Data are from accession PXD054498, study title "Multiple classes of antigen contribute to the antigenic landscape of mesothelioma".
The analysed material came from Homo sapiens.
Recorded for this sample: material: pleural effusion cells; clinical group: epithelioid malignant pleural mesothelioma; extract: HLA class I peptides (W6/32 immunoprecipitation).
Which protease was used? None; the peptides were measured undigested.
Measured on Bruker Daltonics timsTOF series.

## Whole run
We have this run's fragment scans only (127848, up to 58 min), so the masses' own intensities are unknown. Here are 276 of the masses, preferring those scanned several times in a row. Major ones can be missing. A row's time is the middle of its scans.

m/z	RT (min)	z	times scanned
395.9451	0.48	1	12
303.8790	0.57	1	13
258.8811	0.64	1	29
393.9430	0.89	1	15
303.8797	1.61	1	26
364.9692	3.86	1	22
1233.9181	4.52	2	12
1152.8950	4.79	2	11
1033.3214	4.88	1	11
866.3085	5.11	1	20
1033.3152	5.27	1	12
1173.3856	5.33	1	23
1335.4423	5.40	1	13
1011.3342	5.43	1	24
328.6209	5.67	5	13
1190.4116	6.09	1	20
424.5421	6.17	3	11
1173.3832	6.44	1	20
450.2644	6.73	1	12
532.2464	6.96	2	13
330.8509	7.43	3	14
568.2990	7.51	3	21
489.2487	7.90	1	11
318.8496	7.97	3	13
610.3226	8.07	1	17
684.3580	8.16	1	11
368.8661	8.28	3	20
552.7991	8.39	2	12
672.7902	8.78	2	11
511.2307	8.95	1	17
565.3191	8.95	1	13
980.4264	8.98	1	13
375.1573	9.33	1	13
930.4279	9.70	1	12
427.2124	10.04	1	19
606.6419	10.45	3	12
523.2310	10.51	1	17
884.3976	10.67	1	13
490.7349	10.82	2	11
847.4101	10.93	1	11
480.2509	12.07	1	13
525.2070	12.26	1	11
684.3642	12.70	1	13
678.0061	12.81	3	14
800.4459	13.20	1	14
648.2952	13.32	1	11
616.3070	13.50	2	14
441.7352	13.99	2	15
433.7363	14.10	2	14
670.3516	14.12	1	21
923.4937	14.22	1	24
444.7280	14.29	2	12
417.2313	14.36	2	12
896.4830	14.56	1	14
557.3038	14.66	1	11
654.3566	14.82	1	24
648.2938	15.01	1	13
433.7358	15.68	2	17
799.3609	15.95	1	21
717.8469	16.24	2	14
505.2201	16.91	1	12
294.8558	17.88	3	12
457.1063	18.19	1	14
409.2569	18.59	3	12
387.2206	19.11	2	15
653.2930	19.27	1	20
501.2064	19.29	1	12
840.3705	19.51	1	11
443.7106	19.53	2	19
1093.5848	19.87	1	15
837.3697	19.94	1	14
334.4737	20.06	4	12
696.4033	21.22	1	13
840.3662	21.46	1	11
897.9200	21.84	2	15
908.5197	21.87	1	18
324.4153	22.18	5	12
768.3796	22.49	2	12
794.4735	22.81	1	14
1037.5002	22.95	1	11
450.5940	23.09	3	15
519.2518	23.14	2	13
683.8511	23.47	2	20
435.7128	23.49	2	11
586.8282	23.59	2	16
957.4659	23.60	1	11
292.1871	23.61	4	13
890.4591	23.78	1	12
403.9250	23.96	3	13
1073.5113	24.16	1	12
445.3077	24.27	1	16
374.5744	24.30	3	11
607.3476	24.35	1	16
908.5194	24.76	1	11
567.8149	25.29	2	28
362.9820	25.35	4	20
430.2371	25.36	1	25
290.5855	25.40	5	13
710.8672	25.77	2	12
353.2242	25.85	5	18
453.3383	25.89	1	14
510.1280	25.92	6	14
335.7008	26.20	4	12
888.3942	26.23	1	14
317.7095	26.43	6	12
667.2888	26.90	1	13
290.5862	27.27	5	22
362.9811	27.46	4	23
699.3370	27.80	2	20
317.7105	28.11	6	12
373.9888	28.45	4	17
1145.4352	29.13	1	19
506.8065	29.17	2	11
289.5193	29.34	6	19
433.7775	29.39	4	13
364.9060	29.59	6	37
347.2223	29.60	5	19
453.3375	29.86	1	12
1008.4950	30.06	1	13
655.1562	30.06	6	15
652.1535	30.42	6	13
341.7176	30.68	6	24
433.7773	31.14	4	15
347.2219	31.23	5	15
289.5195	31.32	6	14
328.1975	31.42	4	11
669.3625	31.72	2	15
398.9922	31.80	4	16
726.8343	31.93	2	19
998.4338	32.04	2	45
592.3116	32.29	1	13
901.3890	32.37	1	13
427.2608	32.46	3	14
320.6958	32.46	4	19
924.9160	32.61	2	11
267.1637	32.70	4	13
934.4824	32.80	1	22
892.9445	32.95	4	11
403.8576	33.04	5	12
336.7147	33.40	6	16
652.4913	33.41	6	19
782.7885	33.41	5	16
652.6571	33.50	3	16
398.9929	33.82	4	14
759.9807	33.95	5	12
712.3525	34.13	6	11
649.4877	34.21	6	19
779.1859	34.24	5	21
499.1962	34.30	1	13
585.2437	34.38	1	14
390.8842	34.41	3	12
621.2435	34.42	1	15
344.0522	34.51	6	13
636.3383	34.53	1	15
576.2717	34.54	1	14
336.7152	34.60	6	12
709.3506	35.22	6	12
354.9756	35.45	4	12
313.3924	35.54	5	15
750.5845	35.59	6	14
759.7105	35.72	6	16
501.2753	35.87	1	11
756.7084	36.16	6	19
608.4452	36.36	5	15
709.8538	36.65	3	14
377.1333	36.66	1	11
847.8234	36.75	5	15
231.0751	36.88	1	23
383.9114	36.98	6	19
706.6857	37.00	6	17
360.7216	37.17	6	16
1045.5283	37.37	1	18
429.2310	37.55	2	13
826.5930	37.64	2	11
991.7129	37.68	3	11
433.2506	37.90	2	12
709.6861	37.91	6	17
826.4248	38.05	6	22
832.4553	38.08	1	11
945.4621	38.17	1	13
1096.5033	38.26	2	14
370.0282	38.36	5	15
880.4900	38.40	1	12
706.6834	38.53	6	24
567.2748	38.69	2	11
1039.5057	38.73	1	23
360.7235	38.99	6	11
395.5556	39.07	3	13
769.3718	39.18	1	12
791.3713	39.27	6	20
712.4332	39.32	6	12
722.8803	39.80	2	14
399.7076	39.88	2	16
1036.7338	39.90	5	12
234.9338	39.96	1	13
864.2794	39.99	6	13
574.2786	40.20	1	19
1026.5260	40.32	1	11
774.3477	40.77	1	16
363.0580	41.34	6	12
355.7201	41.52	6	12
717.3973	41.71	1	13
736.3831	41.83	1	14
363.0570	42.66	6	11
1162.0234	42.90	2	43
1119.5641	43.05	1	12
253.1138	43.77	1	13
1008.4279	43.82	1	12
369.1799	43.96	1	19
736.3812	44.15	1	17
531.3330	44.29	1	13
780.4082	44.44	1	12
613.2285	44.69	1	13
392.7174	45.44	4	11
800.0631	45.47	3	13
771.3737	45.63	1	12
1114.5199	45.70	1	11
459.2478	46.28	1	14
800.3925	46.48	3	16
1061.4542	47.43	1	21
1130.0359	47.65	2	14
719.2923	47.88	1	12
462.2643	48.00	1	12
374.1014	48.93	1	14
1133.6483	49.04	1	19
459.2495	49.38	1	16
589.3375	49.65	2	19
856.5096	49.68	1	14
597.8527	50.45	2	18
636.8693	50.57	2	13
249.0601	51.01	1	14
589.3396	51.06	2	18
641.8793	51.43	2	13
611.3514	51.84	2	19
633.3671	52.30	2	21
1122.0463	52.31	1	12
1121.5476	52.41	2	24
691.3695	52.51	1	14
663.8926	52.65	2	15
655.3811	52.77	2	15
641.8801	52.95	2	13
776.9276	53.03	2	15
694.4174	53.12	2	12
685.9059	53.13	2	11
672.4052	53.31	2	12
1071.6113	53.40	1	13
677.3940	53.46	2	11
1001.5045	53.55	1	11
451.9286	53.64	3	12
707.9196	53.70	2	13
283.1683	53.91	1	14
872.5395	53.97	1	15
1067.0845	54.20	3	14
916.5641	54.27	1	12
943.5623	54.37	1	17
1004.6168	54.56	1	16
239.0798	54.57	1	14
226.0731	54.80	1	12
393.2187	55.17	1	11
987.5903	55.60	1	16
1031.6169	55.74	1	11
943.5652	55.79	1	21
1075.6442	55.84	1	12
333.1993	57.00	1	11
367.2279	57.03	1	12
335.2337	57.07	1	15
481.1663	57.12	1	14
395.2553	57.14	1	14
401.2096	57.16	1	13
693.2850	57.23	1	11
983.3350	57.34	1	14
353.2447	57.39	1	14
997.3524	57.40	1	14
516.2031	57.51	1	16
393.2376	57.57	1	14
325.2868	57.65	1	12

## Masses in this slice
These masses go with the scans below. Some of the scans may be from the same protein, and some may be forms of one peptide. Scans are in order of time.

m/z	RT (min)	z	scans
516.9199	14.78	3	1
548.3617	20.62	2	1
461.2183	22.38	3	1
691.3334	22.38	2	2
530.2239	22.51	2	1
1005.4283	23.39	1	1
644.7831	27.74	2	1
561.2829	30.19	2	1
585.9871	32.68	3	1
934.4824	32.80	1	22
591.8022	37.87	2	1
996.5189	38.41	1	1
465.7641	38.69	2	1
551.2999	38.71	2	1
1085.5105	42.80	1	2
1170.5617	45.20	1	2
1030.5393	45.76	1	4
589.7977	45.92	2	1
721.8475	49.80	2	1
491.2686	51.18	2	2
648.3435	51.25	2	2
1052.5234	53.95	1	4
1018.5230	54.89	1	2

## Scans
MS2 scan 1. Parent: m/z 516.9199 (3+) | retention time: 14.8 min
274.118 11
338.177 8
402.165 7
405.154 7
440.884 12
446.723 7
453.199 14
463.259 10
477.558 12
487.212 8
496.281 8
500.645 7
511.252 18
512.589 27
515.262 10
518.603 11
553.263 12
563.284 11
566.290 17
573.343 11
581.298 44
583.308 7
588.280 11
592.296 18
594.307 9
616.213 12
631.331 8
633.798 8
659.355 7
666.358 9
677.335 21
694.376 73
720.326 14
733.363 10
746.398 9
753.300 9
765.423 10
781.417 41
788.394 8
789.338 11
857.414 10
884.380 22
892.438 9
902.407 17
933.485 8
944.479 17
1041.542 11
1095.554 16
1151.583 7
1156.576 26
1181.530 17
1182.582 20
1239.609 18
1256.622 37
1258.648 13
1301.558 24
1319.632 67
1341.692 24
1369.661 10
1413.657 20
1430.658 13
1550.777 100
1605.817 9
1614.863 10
Annotated peaks: y2 338.177; y3 453.199; y4 581.298; y5 694.376; y6 781.417; y8 1095.554; y9 1182.582; y10 1319.632; y4-H2O 563.284; y5-NH3 677.335; y7-NH3 892.438; y7-NH3 2+ 446.723; y11-NH3 1430.658; prec-NH3 3+ 511.252; int WQSL 515.262
Proposed peptide: TQHSWQSLKDRY - firm
Source protein: Telomeric repeat-binding factor 2-interacting protein 1 (TERF2IP, Q9NYB0)

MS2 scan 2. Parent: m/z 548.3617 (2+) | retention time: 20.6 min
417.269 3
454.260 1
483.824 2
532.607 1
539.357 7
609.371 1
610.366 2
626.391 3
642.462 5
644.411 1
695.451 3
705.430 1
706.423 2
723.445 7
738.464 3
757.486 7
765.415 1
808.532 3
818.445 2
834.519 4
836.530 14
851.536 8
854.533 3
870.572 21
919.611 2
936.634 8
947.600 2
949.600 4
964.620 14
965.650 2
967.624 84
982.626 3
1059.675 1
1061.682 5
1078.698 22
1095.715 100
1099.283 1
Annotated peaks: y5 642.462; y6 757.486; y7 870.572; y8 967.624; b4 454.260; b5 610.366; b6 738.464; b7 851.536; b8 964.620; y8-H2O 949.600; b7-NH3 834.519; b7-H2O 2+ 417.269; b8-NH3 947.600; a8 936.634; prec-H2O 2+ 539.357; prec 1095.715; int PLDRKL 723.445
Proposed peptide: KPLDRKLIL - firm
Source protein: Transketolase (TKT, P29401)

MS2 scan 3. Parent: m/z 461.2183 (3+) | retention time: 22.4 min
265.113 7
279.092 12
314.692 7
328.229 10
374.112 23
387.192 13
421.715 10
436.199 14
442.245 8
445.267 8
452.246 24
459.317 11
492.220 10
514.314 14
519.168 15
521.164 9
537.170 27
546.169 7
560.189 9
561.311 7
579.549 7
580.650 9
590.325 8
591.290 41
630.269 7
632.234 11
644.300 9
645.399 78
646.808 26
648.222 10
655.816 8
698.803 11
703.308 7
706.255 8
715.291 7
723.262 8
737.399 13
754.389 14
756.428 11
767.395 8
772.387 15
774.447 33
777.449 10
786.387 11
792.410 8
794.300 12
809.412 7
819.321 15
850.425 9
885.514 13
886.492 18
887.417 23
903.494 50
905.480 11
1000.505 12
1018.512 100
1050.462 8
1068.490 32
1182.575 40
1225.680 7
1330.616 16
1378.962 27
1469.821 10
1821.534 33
Annotated peaks: y4 459.317; y5 645.399; y6 774.447; y7 903.494; y7 2+ 452.246; y8 1018.512; y9 2+ 591.290; y10 2+ 655.816; y5-NH3 2+ 314.692; y6-H2O 756.428; y8-H2O 1000.505; y10-H2O 2+ 646.808; int YD 279.092; int AKK 328.229; int DEE 374.112; int WAKK 514.314; int EYDE 537.170; int DEEW 560.189
Proposed peptide: AEYDEEWAKKI - firm
Source protein: Kinesin-associated protein 3 (KIFAP3, Q92845)

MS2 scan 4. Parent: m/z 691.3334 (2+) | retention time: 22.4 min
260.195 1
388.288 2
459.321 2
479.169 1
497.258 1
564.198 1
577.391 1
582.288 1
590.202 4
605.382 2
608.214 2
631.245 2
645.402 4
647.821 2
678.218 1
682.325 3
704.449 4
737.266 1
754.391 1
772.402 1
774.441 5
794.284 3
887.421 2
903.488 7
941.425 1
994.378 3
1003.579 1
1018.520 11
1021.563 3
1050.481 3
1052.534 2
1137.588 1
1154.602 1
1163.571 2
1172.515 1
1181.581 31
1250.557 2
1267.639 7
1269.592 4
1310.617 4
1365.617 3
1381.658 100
The same neutral mass as scan 3, in a different charge state and at about the same time. Recurring here: scan 3's y4, y5, y6, y7 and y8.
Annotated peaks: y2 260.195; y3 388.288; y4 459.321; y5 645.402; y6 774.441; y7 903.488; y8 1018.520; y9 1181.581; y10 1310.617; b4 479.169; b5 608.214; b6 737.266; b8 994.378; b10 1250.557; y9-H2O 1163.571; y9-H2O 2+ 582.288; b5-H2O 590.202; prec-H2O 2+ 682.325; prec 1381.658
Proposed peptide: AEYDEEWAKKI - firm
Source protein: Kinesin-associated protein 3 (KIFAP3, Q92845)

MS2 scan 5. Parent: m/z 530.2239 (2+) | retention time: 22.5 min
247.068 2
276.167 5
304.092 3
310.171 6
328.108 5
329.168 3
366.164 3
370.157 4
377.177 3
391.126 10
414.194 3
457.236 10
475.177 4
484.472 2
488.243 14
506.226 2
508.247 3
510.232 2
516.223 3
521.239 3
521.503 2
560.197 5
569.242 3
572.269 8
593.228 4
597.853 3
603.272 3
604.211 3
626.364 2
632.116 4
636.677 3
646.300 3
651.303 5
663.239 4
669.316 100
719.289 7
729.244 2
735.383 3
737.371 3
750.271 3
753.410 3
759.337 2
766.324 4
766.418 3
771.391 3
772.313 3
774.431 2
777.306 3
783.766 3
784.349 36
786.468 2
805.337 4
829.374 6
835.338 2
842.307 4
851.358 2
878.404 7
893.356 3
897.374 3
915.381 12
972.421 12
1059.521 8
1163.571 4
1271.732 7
Annotated peaks: y2 310.171; y3 457.236; y4 572.269; y5 669.316; y6 784.349; y7 915.381; y8 972.421; b4 391.126; b7 750.271; y5-H2O 651.303; y6-H2O 766.324; y7-H2O 897.374; int FK 276.167; int GMD 304.092; int DPD 328.108; int DPDF 475.177; int PDFK 488.243
Proposed peptide: SGMDPDFKY - firm
Source protein: Protein diaphanous homolog 2 (DIAPH2, O60879)

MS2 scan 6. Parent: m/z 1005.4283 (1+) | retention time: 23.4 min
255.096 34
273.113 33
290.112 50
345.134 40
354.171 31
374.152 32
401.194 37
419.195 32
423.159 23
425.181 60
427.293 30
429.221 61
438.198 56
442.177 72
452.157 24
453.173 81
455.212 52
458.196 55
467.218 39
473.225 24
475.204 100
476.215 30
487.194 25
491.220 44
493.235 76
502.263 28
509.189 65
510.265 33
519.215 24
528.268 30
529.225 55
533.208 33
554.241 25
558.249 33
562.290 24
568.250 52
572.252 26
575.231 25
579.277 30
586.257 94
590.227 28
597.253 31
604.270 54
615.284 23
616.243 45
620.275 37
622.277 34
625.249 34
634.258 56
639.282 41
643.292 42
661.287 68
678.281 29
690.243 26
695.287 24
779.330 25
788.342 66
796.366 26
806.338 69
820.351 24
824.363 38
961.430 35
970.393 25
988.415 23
Annotated peaks: y2 345.134; y4 533.208; y5 634.258; y7 820.351; b3 273.113; b5 473.225; b6 604.270; b7 661.287; b8 824.363; y5-H2O 616.243; b4-H2O 354.171; b5-H2O 455.212; b6-H2O 586.257; b7-H2O 643.292; b8-H2O 806.338; a8 796.366; prec-NH3 988.415; int TMG 290.112; int SVTM 419.195; int TMGY 453.173
Proposed peptide: GQSVTMGYY - firm
Source protein: Fatty acid CoA ligase Acsl3 (ACSL3, O95573)

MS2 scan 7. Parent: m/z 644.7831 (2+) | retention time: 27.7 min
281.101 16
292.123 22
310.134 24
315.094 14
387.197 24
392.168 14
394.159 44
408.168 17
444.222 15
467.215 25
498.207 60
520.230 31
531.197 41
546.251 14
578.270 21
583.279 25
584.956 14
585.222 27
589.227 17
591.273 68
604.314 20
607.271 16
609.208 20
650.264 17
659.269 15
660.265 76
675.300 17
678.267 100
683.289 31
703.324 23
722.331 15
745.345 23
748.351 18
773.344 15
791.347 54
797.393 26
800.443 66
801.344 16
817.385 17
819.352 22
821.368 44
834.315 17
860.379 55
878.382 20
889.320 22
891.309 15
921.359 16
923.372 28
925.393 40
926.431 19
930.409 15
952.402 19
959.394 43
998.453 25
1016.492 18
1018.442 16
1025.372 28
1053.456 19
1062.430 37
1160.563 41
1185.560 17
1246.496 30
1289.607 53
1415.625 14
Annotated peaks: y2 310.134; y4 498.207; y8 930.409; b6 531.197; b7 678.267; b8 791.347; b9 878.382; y2-H2O 292.123; y3-NH3 394.159; b7-H2O 660.265; b8-H2O 773.344; b9-H2O 860.379; a7 650.264
Proposed peptide: AEASGDFISTQY - firm
Source protein: Telomeric repeat-binding factor 2-interacting protein 1 (TERF2IP, Q9NYB0)

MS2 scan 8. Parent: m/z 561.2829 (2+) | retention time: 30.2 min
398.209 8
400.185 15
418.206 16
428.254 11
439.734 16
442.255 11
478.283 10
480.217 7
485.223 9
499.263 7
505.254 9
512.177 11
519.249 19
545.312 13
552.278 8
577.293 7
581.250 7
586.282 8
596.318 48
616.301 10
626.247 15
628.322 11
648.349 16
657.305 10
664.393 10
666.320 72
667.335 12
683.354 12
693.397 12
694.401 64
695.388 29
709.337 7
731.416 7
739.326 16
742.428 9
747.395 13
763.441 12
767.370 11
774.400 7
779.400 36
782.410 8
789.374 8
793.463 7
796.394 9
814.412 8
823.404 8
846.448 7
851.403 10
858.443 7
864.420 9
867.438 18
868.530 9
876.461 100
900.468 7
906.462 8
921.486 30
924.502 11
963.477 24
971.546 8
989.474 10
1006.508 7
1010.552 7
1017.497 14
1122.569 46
Annotated peaks: y3 418.206; y4 519.249; y5 666.320; y6 779.400; y7 876.461; y8 963.477; y7-H2O 858.443; b8-H2O 823.404; prec-H2O 2+ 552.278; int IFTH 499.263; int PIFTH 596.318; int PIFTHV 695.388; y5 isotope 667.335
Proposed peptide: SASPIFTHVY - firm
Source protein: Pre-mRNA-splicing factor CWC22 homolog (CWC22, Q9HCG8)

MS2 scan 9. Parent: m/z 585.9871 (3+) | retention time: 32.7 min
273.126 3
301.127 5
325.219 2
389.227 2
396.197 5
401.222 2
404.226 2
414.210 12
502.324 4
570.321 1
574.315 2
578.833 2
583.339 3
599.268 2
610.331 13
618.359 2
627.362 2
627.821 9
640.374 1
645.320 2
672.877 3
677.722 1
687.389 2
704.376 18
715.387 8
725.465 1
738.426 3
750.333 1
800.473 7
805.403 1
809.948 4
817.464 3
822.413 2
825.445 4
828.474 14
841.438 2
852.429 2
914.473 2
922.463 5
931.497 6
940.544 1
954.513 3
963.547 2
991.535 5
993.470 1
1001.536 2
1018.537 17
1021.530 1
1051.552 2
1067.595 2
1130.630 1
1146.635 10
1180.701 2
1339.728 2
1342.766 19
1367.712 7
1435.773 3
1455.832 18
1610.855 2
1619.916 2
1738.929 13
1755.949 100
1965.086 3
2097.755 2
Annotated peaks: y3 389.227; y4 502.324; y6 704.376; y7 817.464; y8 931.497; y9 1018.537; y10 1146.635; y12 1342.766; y13 1455.832; y14 2+ 809.948; b2 301.127; b3 414.210; b5 610.331; b6 738.426; b7 825.445; b10 2+ 570.321; b11 2+ 627.821; b12 1367.712; b14 2+ 805.403; y8-NH3 914.473; y9-NH3 1001.536; b3-H2O 396.197; b7-H2O 2+ 404.226; b8-NH3 922.463; a2 273.126; a12 1339.728; prec 1755.949; int PVK 325.219
Proposed peptide: HYIPVKSNLSDLLEK - firm
Source protein: Protein O-glucosyltransferase 2 (POGLUT2, Q6UW63)

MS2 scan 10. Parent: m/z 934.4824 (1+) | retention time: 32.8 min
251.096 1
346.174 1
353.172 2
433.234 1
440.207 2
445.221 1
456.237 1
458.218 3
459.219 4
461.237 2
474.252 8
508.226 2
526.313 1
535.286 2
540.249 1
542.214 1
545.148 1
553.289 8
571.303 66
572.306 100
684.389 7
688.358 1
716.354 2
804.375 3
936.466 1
Annotated peaks: y4 474.252; y5 571.303; y6 684.389; b2 251.096; b4 461.237; y4-H2O 456.237; y5-H2O 553.289; a4 433.234
Proposed peptide: SYIPLVEN - tentative / SYLPGVGEL - speculative
Different peptides fit this precursor.

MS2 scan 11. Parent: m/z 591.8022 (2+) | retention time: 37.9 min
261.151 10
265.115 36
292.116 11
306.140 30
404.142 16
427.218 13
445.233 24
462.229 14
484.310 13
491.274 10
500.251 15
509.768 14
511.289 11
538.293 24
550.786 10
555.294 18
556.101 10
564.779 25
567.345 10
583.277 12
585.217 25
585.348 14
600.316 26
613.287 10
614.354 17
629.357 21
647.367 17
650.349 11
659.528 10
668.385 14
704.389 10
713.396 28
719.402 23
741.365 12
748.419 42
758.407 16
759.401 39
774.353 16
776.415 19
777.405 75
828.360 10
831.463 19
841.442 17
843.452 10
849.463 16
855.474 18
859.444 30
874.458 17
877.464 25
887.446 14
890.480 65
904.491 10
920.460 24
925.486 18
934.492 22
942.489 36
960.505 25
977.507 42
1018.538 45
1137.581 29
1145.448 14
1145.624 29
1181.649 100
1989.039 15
Annotated peaks: y2 306.140; y6 777.405; y7 890.480; b5 647.367; b6 776.415; b7 877.464; b5-H2O 629.357; b6-H2O 758.407; b6-NH3 759.401; b7-H2O 859.444; b8-H2O 960.505; a2 265.115; a6 748.419; a7 849.463; prec-NH3 2+ 583.277; int LKLE 484.310
Proposed peptide: EYLKLETTW - firm
Source protein: Diablo IAP-binding mitochondrial protein (DIABLO, Q9NR28)

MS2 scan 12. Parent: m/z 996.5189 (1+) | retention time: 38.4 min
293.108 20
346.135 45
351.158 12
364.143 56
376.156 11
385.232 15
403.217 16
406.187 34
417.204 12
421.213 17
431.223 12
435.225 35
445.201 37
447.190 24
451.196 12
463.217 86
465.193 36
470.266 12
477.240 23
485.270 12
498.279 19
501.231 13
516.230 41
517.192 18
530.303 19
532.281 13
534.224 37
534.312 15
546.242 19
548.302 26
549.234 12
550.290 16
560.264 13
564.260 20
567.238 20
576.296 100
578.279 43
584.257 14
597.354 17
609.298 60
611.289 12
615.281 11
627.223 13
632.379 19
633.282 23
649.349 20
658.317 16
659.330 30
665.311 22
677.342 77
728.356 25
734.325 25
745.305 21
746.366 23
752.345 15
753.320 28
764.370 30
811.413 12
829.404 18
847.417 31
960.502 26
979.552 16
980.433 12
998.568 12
Annotated peaks: y4 421.213; y5 534.312; b2 293.108; b3 364.143; b4 463.217; b5 576.296; b6 677.342; b7 764.370; y4-H2O 403.217; b4-H2O 445.201; b6-H2O 659.330; b7-H2O 746.366; b8-H2O 847.417; a5 548.302; a6 649.349
Proposed peptide: EYAVLTSTI - firm
Source protein: Interferon regulatory factor 2 (IRF2, P14316)

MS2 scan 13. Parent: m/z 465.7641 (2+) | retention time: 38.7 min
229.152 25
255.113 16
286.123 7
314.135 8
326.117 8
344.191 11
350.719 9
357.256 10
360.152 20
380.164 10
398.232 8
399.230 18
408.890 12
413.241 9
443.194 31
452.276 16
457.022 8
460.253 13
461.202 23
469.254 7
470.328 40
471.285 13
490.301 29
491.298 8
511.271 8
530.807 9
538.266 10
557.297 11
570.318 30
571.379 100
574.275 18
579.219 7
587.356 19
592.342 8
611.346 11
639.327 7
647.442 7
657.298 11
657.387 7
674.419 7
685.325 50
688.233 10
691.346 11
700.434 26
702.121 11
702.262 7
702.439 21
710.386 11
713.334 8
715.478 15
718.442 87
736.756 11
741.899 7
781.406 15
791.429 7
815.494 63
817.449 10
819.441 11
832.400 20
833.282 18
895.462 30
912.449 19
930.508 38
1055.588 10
Annotated peaks: y2 229.152; y4 470.328; y5 571.379; y6 718.442; y7 815.494; b3 360.152; b4 461.202; b5 574.275; y6-H2O 700.434; y6-H2O 2+ 350.719; prec 930.508; int FTIK 490.301; int PFTIK 587.356; int FTIK isotope 491.298
Proposed peptide: DPFTIKPL - firm
Source protein: Transketolase (TKT, P29401) (or a close relative)

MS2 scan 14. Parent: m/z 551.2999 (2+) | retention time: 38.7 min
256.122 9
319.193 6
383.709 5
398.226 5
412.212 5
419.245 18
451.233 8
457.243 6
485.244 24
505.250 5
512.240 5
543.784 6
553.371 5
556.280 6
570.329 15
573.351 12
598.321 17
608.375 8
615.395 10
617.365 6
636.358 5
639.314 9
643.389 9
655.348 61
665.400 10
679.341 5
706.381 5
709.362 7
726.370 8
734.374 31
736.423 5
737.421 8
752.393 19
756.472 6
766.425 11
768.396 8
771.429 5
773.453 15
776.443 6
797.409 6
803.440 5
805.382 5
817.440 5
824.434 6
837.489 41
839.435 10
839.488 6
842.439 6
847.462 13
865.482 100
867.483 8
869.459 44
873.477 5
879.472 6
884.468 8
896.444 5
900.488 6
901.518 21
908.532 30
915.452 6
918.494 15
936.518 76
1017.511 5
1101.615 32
Annotated peaks: y6 617.365; y7 773.453; y8 901.518; b4 485.244; b5 598.321; b6 655.348; b7 752.393; b8 865.482; b9 936.518; b8-H2O 847.462; b9-H2O 918.494; a4 457.243; a5 570.329; a8 837.489; a9 908.532
Proposed peptide: AEQRIGPLAF - firm
Source protein: F-box DNA helicase 1 (FBH1, Q8NFZ0)

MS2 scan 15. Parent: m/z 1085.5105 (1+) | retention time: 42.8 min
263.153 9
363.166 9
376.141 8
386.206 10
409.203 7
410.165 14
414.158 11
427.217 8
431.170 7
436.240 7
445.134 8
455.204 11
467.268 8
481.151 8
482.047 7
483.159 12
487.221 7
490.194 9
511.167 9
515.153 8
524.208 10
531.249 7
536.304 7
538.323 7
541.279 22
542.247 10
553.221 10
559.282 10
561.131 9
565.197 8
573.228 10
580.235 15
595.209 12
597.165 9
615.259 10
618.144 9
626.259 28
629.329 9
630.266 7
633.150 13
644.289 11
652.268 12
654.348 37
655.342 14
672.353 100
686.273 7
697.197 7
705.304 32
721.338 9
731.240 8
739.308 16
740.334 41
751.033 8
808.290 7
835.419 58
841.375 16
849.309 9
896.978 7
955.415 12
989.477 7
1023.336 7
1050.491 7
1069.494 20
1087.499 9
Annotated peaks: y6 672.353; y7 835.419; b3 414.158; b5 626.259; b6 739.308; y6-H2O 654.348; y6-NH3 655.342; b6-H2O 721.338; int PDLT 427.217
Proposed peptide: SYYPDLTNL - firm
Source protein: Alpha-1,3-mannosyl-glycoprotein 4-beta-N-acetylglucosaminyltransferase A (MGAT4A, Q9UM21)

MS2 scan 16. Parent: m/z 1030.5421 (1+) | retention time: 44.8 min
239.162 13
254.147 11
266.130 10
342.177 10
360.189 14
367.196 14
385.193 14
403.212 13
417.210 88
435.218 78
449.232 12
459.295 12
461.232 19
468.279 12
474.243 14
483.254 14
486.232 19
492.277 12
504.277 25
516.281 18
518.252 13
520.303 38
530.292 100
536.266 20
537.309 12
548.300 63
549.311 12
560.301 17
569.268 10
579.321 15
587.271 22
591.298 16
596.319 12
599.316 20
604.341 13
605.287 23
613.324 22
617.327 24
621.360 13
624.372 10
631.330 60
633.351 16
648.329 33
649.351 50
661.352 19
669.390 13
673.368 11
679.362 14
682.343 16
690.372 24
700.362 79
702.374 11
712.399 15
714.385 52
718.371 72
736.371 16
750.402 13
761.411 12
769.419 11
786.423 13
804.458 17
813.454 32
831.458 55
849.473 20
Annotated peaks: y4 483.254; y5 596.319; b4 435.218; b5 548.300; b6 649.351; b7 736.371; b8 849.473; y6-H2O 679.362; b4-H2O 417.210; b5-H2O 530.292; b6-H2O 631.330; b7-H2O 718.371; b8-H2O 831.458; a5 520.303; a6 621.360; int TLTS 403.212; b5 isotope 549.311
Proposed peptide: AVYTLTSLY - firm
Source protein: Diablo IAP-binding mitochondrial protein (DIABLO, Q9NR28)

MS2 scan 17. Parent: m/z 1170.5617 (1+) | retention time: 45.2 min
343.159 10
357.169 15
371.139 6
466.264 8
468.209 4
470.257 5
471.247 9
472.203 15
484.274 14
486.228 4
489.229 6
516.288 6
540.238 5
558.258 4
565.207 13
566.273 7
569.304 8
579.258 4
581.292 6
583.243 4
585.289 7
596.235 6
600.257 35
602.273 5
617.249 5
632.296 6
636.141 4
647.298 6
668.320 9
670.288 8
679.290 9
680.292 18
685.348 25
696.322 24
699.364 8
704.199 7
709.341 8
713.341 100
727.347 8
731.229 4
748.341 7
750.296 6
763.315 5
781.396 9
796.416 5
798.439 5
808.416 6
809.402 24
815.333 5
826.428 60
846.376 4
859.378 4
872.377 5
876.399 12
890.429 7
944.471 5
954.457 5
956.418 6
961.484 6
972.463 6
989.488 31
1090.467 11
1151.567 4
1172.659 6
Annotated peaks: y5 699.364; b3 343.159; b4 472.203; b5 600.257; b6 713.341; b7 826.428; b8 989.488; b6-NH3 696.322; b7-H2O 808.416; b7-NH3 809.402; b8-NH3 972.463; a6 685.348; a7 798.439; a8 961.484; int VEQ 357.169; int VEQL 470.257; int EQLL 484.274
Proposed peptide: NEVEQLLYY - firm
Source protein: Kinesin-associated protein 3 (KIFAP3, Q92845)

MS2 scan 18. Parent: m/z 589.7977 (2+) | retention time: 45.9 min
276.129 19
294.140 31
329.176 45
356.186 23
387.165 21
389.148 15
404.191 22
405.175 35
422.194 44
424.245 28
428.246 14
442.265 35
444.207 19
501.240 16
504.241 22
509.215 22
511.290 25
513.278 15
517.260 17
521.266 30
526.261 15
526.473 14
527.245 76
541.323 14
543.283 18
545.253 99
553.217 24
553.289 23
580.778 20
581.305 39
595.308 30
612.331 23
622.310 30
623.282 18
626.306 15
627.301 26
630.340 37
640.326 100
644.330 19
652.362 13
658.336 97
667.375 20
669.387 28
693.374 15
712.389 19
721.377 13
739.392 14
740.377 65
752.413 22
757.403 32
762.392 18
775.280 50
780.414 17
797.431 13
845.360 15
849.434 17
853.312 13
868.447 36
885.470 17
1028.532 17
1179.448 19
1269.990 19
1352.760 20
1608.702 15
Annotated peaks: y2 294.140; y3 422.194; y4 521.266; y7 849.434; b4 444.207; b5 545.253; b6 658.336; b7 757.403; b8 885.470; y2-H2O 276.129; y3-H2O 404.191; y3-NH3 405.175; y4-NH3 504.241; b5-H2O 527.245; b6-H2O 640.326; b7-H2O 739.392; b7-NH3 740.377; b8-NH3 868.447; a5 517.260; a6 630.340; int LNT 329.176; int VQQ 356.186; int NTIV 428.246; int LNTI 442.265
Proposed peptide: SELNTIVQQF - firm
Source protein: Alpha-1,3-mannosyl-glycoprotein 4-beta-N-acetylglucosaminyltransferase A (MGAT4A, Q9UM21)

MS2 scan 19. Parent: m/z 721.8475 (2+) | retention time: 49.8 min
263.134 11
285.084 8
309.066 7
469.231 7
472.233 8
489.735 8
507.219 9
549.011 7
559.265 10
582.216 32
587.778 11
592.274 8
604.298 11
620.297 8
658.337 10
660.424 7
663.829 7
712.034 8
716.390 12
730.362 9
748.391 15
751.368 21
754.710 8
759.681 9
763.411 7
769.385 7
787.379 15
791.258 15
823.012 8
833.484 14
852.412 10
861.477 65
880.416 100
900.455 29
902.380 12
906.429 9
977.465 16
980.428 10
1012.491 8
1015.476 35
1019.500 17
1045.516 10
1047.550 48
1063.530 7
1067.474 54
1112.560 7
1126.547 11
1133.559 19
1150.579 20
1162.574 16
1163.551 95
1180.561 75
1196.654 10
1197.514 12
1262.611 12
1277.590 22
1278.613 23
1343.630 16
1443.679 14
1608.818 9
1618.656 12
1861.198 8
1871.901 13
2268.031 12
Annotated peaks: y4 582.216; y7 980.428; y8 1067.474; y9 1180.561; y10 1343.630; b2 263.134; b6 748.391; b7 861.477; b8 1047.550; b9 1162.574; b10 1277.590; y9-NH3 1163.551; b6-H2O 730.362; a7 833.484; b10 isotope 1278.613
Proposed peptide: VYISRELWDDF - firm
Source protein: Ral GTPase-activating protein subunit alpha-2 (RALGAPA2, Q2PPJ7)

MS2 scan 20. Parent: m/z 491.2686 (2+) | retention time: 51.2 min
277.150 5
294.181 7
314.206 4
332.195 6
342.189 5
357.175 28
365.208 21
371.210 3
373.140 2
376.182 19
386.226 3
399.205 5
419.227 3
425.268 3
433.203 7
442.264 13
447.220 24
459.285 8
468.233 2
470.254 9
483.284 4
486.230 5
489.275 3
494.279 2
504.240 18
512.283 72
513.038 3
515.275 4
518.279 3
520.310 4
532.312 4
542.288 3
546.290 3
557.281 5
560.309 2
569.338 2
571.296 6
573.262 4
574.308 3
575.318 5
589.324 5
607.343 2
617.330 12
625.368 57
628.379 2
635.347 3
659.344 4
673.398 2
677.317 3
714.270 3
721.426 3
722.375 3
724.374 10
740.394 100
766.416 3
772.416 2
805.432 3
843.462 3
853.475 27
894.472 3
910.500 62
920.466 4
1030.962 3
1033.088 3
Annotated peaks: y2 294.181; y4 512.283; y5 625.368; y6 740.394; y7 853.475; y8 910.500; b4 357.175; b5 470.254; b6 617.330; y2-NH3 277.150; y4-H2O 494.279; y6-H2O 722.375; a5 442.264; a6 589.324; int IFA 332.195; int DIF 376.182; int DIFA 447.220; int LDIF 489.275
Proposed peptide: AGLDIFAKF - firm
Source protein: Chloride intracellular channel protein 1 (CLIC1, O00299)

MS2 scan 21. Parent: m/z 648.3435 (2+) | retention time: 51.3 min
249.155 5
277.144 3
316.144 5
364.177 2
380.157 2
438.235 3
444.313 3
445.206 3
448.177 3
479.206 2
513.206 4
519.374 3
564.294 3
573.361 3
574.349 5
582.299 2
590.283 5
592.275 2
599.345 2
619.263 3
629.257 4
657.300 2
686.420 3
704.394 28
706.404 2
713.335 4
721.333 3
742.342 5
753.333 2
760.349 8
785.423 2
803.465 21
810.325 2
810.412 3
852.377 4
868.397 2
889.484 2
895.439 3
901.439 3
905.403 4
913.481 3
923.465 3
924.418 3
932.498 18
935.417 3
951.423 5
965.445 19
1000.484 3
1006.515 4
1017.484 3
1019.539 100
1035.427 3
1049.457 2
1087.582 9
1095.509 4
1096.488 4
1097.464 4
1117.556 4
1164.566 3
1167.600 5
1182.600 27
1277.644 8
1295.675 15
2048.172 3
Annotated peaks: y4 444.313; y5 573.361; y6 704.394; y7 803.465; y8 932.498; y9 1019.539; y10 1182.600; b2 277.144; b3 364.177; b5 592.275; b7 852.377; b10 1164.566; y7-H2O 785.423; b8-H2O 905.403; a2 249.155; a5 564.294; prec 1295.675; int SEV 316.144; int MEAL 445.206; int YSEV 479.206
Proposed peptide: IYSEVMEALKL - firm
Source protein: Protein-L-isoaspartate O-methyltransferase domain-containing protein 1 (PCMTD1, Q96MG8)

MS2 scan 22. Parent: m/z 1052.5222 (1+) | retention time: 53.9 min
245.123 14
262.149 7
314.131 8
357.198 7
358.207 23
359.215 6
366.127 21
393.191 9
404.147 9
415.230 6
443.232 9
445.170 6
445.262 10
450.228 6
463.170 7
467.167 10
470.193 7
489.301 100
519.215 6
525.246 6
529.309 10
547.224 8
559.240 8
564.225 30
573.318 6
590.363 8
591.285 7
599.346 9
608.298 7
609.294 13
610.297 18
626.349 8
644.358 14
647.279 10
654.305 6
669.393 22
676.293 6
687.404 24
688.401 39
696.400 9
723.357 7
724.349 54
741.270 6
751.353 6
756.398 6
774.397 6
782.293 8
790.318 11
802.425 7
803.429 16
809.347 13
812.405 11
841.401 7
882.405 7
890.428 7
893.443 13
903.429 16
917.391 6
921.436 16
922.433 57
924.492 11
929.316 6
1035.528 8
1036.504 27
Annotated peaks: y4 489.301; b5 564.225; b7 774.397; b8 921.436; b8-H2O 903.429; a8 893.443; prec-NH3 1035.528; int SEP 314.131; int PLF 358.207; int PLF isotope 359.215
Proposed peptide: AFESEPLFL - good
Source protein: Pogo transposable element with ZNF domain (POGZ, Q7Z3K3)

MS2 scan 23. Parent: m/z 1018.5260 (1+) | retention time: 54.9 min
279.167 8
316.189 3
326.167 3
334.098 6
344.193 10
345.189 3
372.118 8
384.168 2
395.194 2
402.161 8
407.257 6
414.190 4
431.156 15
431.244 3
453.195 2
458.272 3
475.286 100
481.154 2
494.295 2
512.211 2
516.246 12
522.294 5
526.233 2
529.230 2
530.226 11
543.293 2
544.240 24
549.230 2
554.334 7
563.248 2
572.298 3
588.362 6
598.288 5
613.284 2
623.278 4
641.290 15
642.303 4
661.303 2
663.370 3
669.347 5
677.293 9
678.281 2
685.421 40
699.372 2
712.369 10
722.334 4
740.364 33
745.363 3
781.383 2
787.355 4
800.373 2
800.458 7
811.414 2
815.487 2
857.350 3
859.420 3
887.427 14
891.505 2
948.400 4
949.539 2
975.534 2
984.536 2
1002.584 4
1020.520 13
Annotated peaks: y2 279.167; y4 475.286; y5 588.362; y6 685.421; y7 800.458; b3 334.098; b4 431.156; b5 544.240; b6 641.290; b7 740.364; b8 887.427; b5-H2O 526.233; b6-H2O 623.278; b7-H2O 722.334; a5 516.246; a7 712.369; a8 859.420; int DPL 326.167; int PVF 344.193; int PLPV 407.257; int PLPVF 554.334; b6 isotope 642.303
Proposed peptide: SMDPLPVFL - firm
Source protein: Pogo transposable element with ZNF domain (POGZ, Q7Z3K3)

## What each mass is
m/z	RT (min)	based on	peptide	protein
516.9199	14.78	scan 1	TQHSWQSLKDRY	TERF2IP
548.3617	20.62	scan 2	KPLDRKLIL	TKT
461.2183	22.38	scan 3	AEYDEEWAKKI	KIFAP3
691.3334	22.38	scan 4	AEYDEEWAKKI	KIFAP3
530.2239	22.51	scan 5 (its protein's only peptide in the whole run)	SGMDPDFKY	DIAPH2 (rests on one peptide)
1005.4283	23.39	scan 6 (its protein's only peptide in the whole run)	GQSVTMGYY	ACSL3 (rests on one peptide)
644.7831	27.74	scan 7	AEASGDFISTQY	TERF2IP
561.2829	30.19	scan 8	SASPIFTHVY	CWC22
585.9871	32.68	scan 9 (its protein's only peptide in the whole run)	HYIPVKSNLSDLLEK	POGLUT2 (rests on one peptide)
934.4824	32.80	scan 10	SYIPLVEN (uncertain)	-
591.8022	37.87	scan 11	EYLKLETTW	DIABLO
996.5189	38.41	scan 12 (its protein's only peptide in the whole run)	EYAVLTSTI	IRF2 (rests on one peptide)
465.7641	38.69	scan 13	DPFTIKPL	TKT (or a close relative)
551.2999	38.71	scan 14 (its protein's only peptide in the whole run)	AEQRIGPLAF	FBH1 (rests on one peptide)
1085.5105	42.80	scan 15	SYYPDLTNL	MGAT4A
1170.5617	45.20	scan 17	NEVEQLLYY	KIFAP3
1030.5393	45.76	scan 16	AVYTLTSLY	DIABLO
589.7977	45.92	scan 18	SELNTIVQQF	MGAT4A
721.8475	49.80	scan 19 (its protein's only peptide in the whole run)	VYISRELWDDF	RALGAPA2 (rests on one peptide)
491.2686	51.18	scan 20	AGLDIFAKF	CLIC1
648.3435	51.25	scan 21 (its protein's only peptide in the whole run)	IYSEVMEALKL	PCMTD1 (rests on one peptide)
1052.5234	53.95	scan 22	AFESEPLFL	POGZ
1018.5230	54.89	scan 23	SMDPLPVFL	POGZ

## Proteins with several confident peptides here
- Scans 1 and 7: 2 peptides of Telomeric repeat-binding factor 2-interacting protein 1 (TERF2IP, Q9NYB0). These scans cover residues 72-83 and 173-184 of its 399 residues.
- Scans 2 and 13: 2 peptides of Transketolase (TKT, P29401). These scans cover residues 533-546 of its 623 residues. 1 of the peptides could also come from a close relative.
- Scans 3, 4 and 17: 2 peptides of Kinesin-associated protein 3 (KIFAP3, Q92845). These scans cover residues 87-95 and 661-671 of its 792 residues.
- Scans 11 and 16: 2 peptides of Diablo IAP-binding mitochondrial protein (DIABLO, Q9NR28). These scans cover residues 106-114 and 149-157 of its 239 residues.
- Scans 15 and 18: 2 peptides of Alpha-1,3-mannosyl-glycoprotein 4-beta-N-acetylglucosaminyltransferase A (MGAT4A, Q9UM21). These scans cover residues 60-69 and 213-221 of its 535 residues.
- Scans 22 and 23: 2 peptides of Pogo transposable element with ZNF domain (POGZ, Q7Z3K3). These scans cover residues 568-576 and 721-729 of its 1410 residues.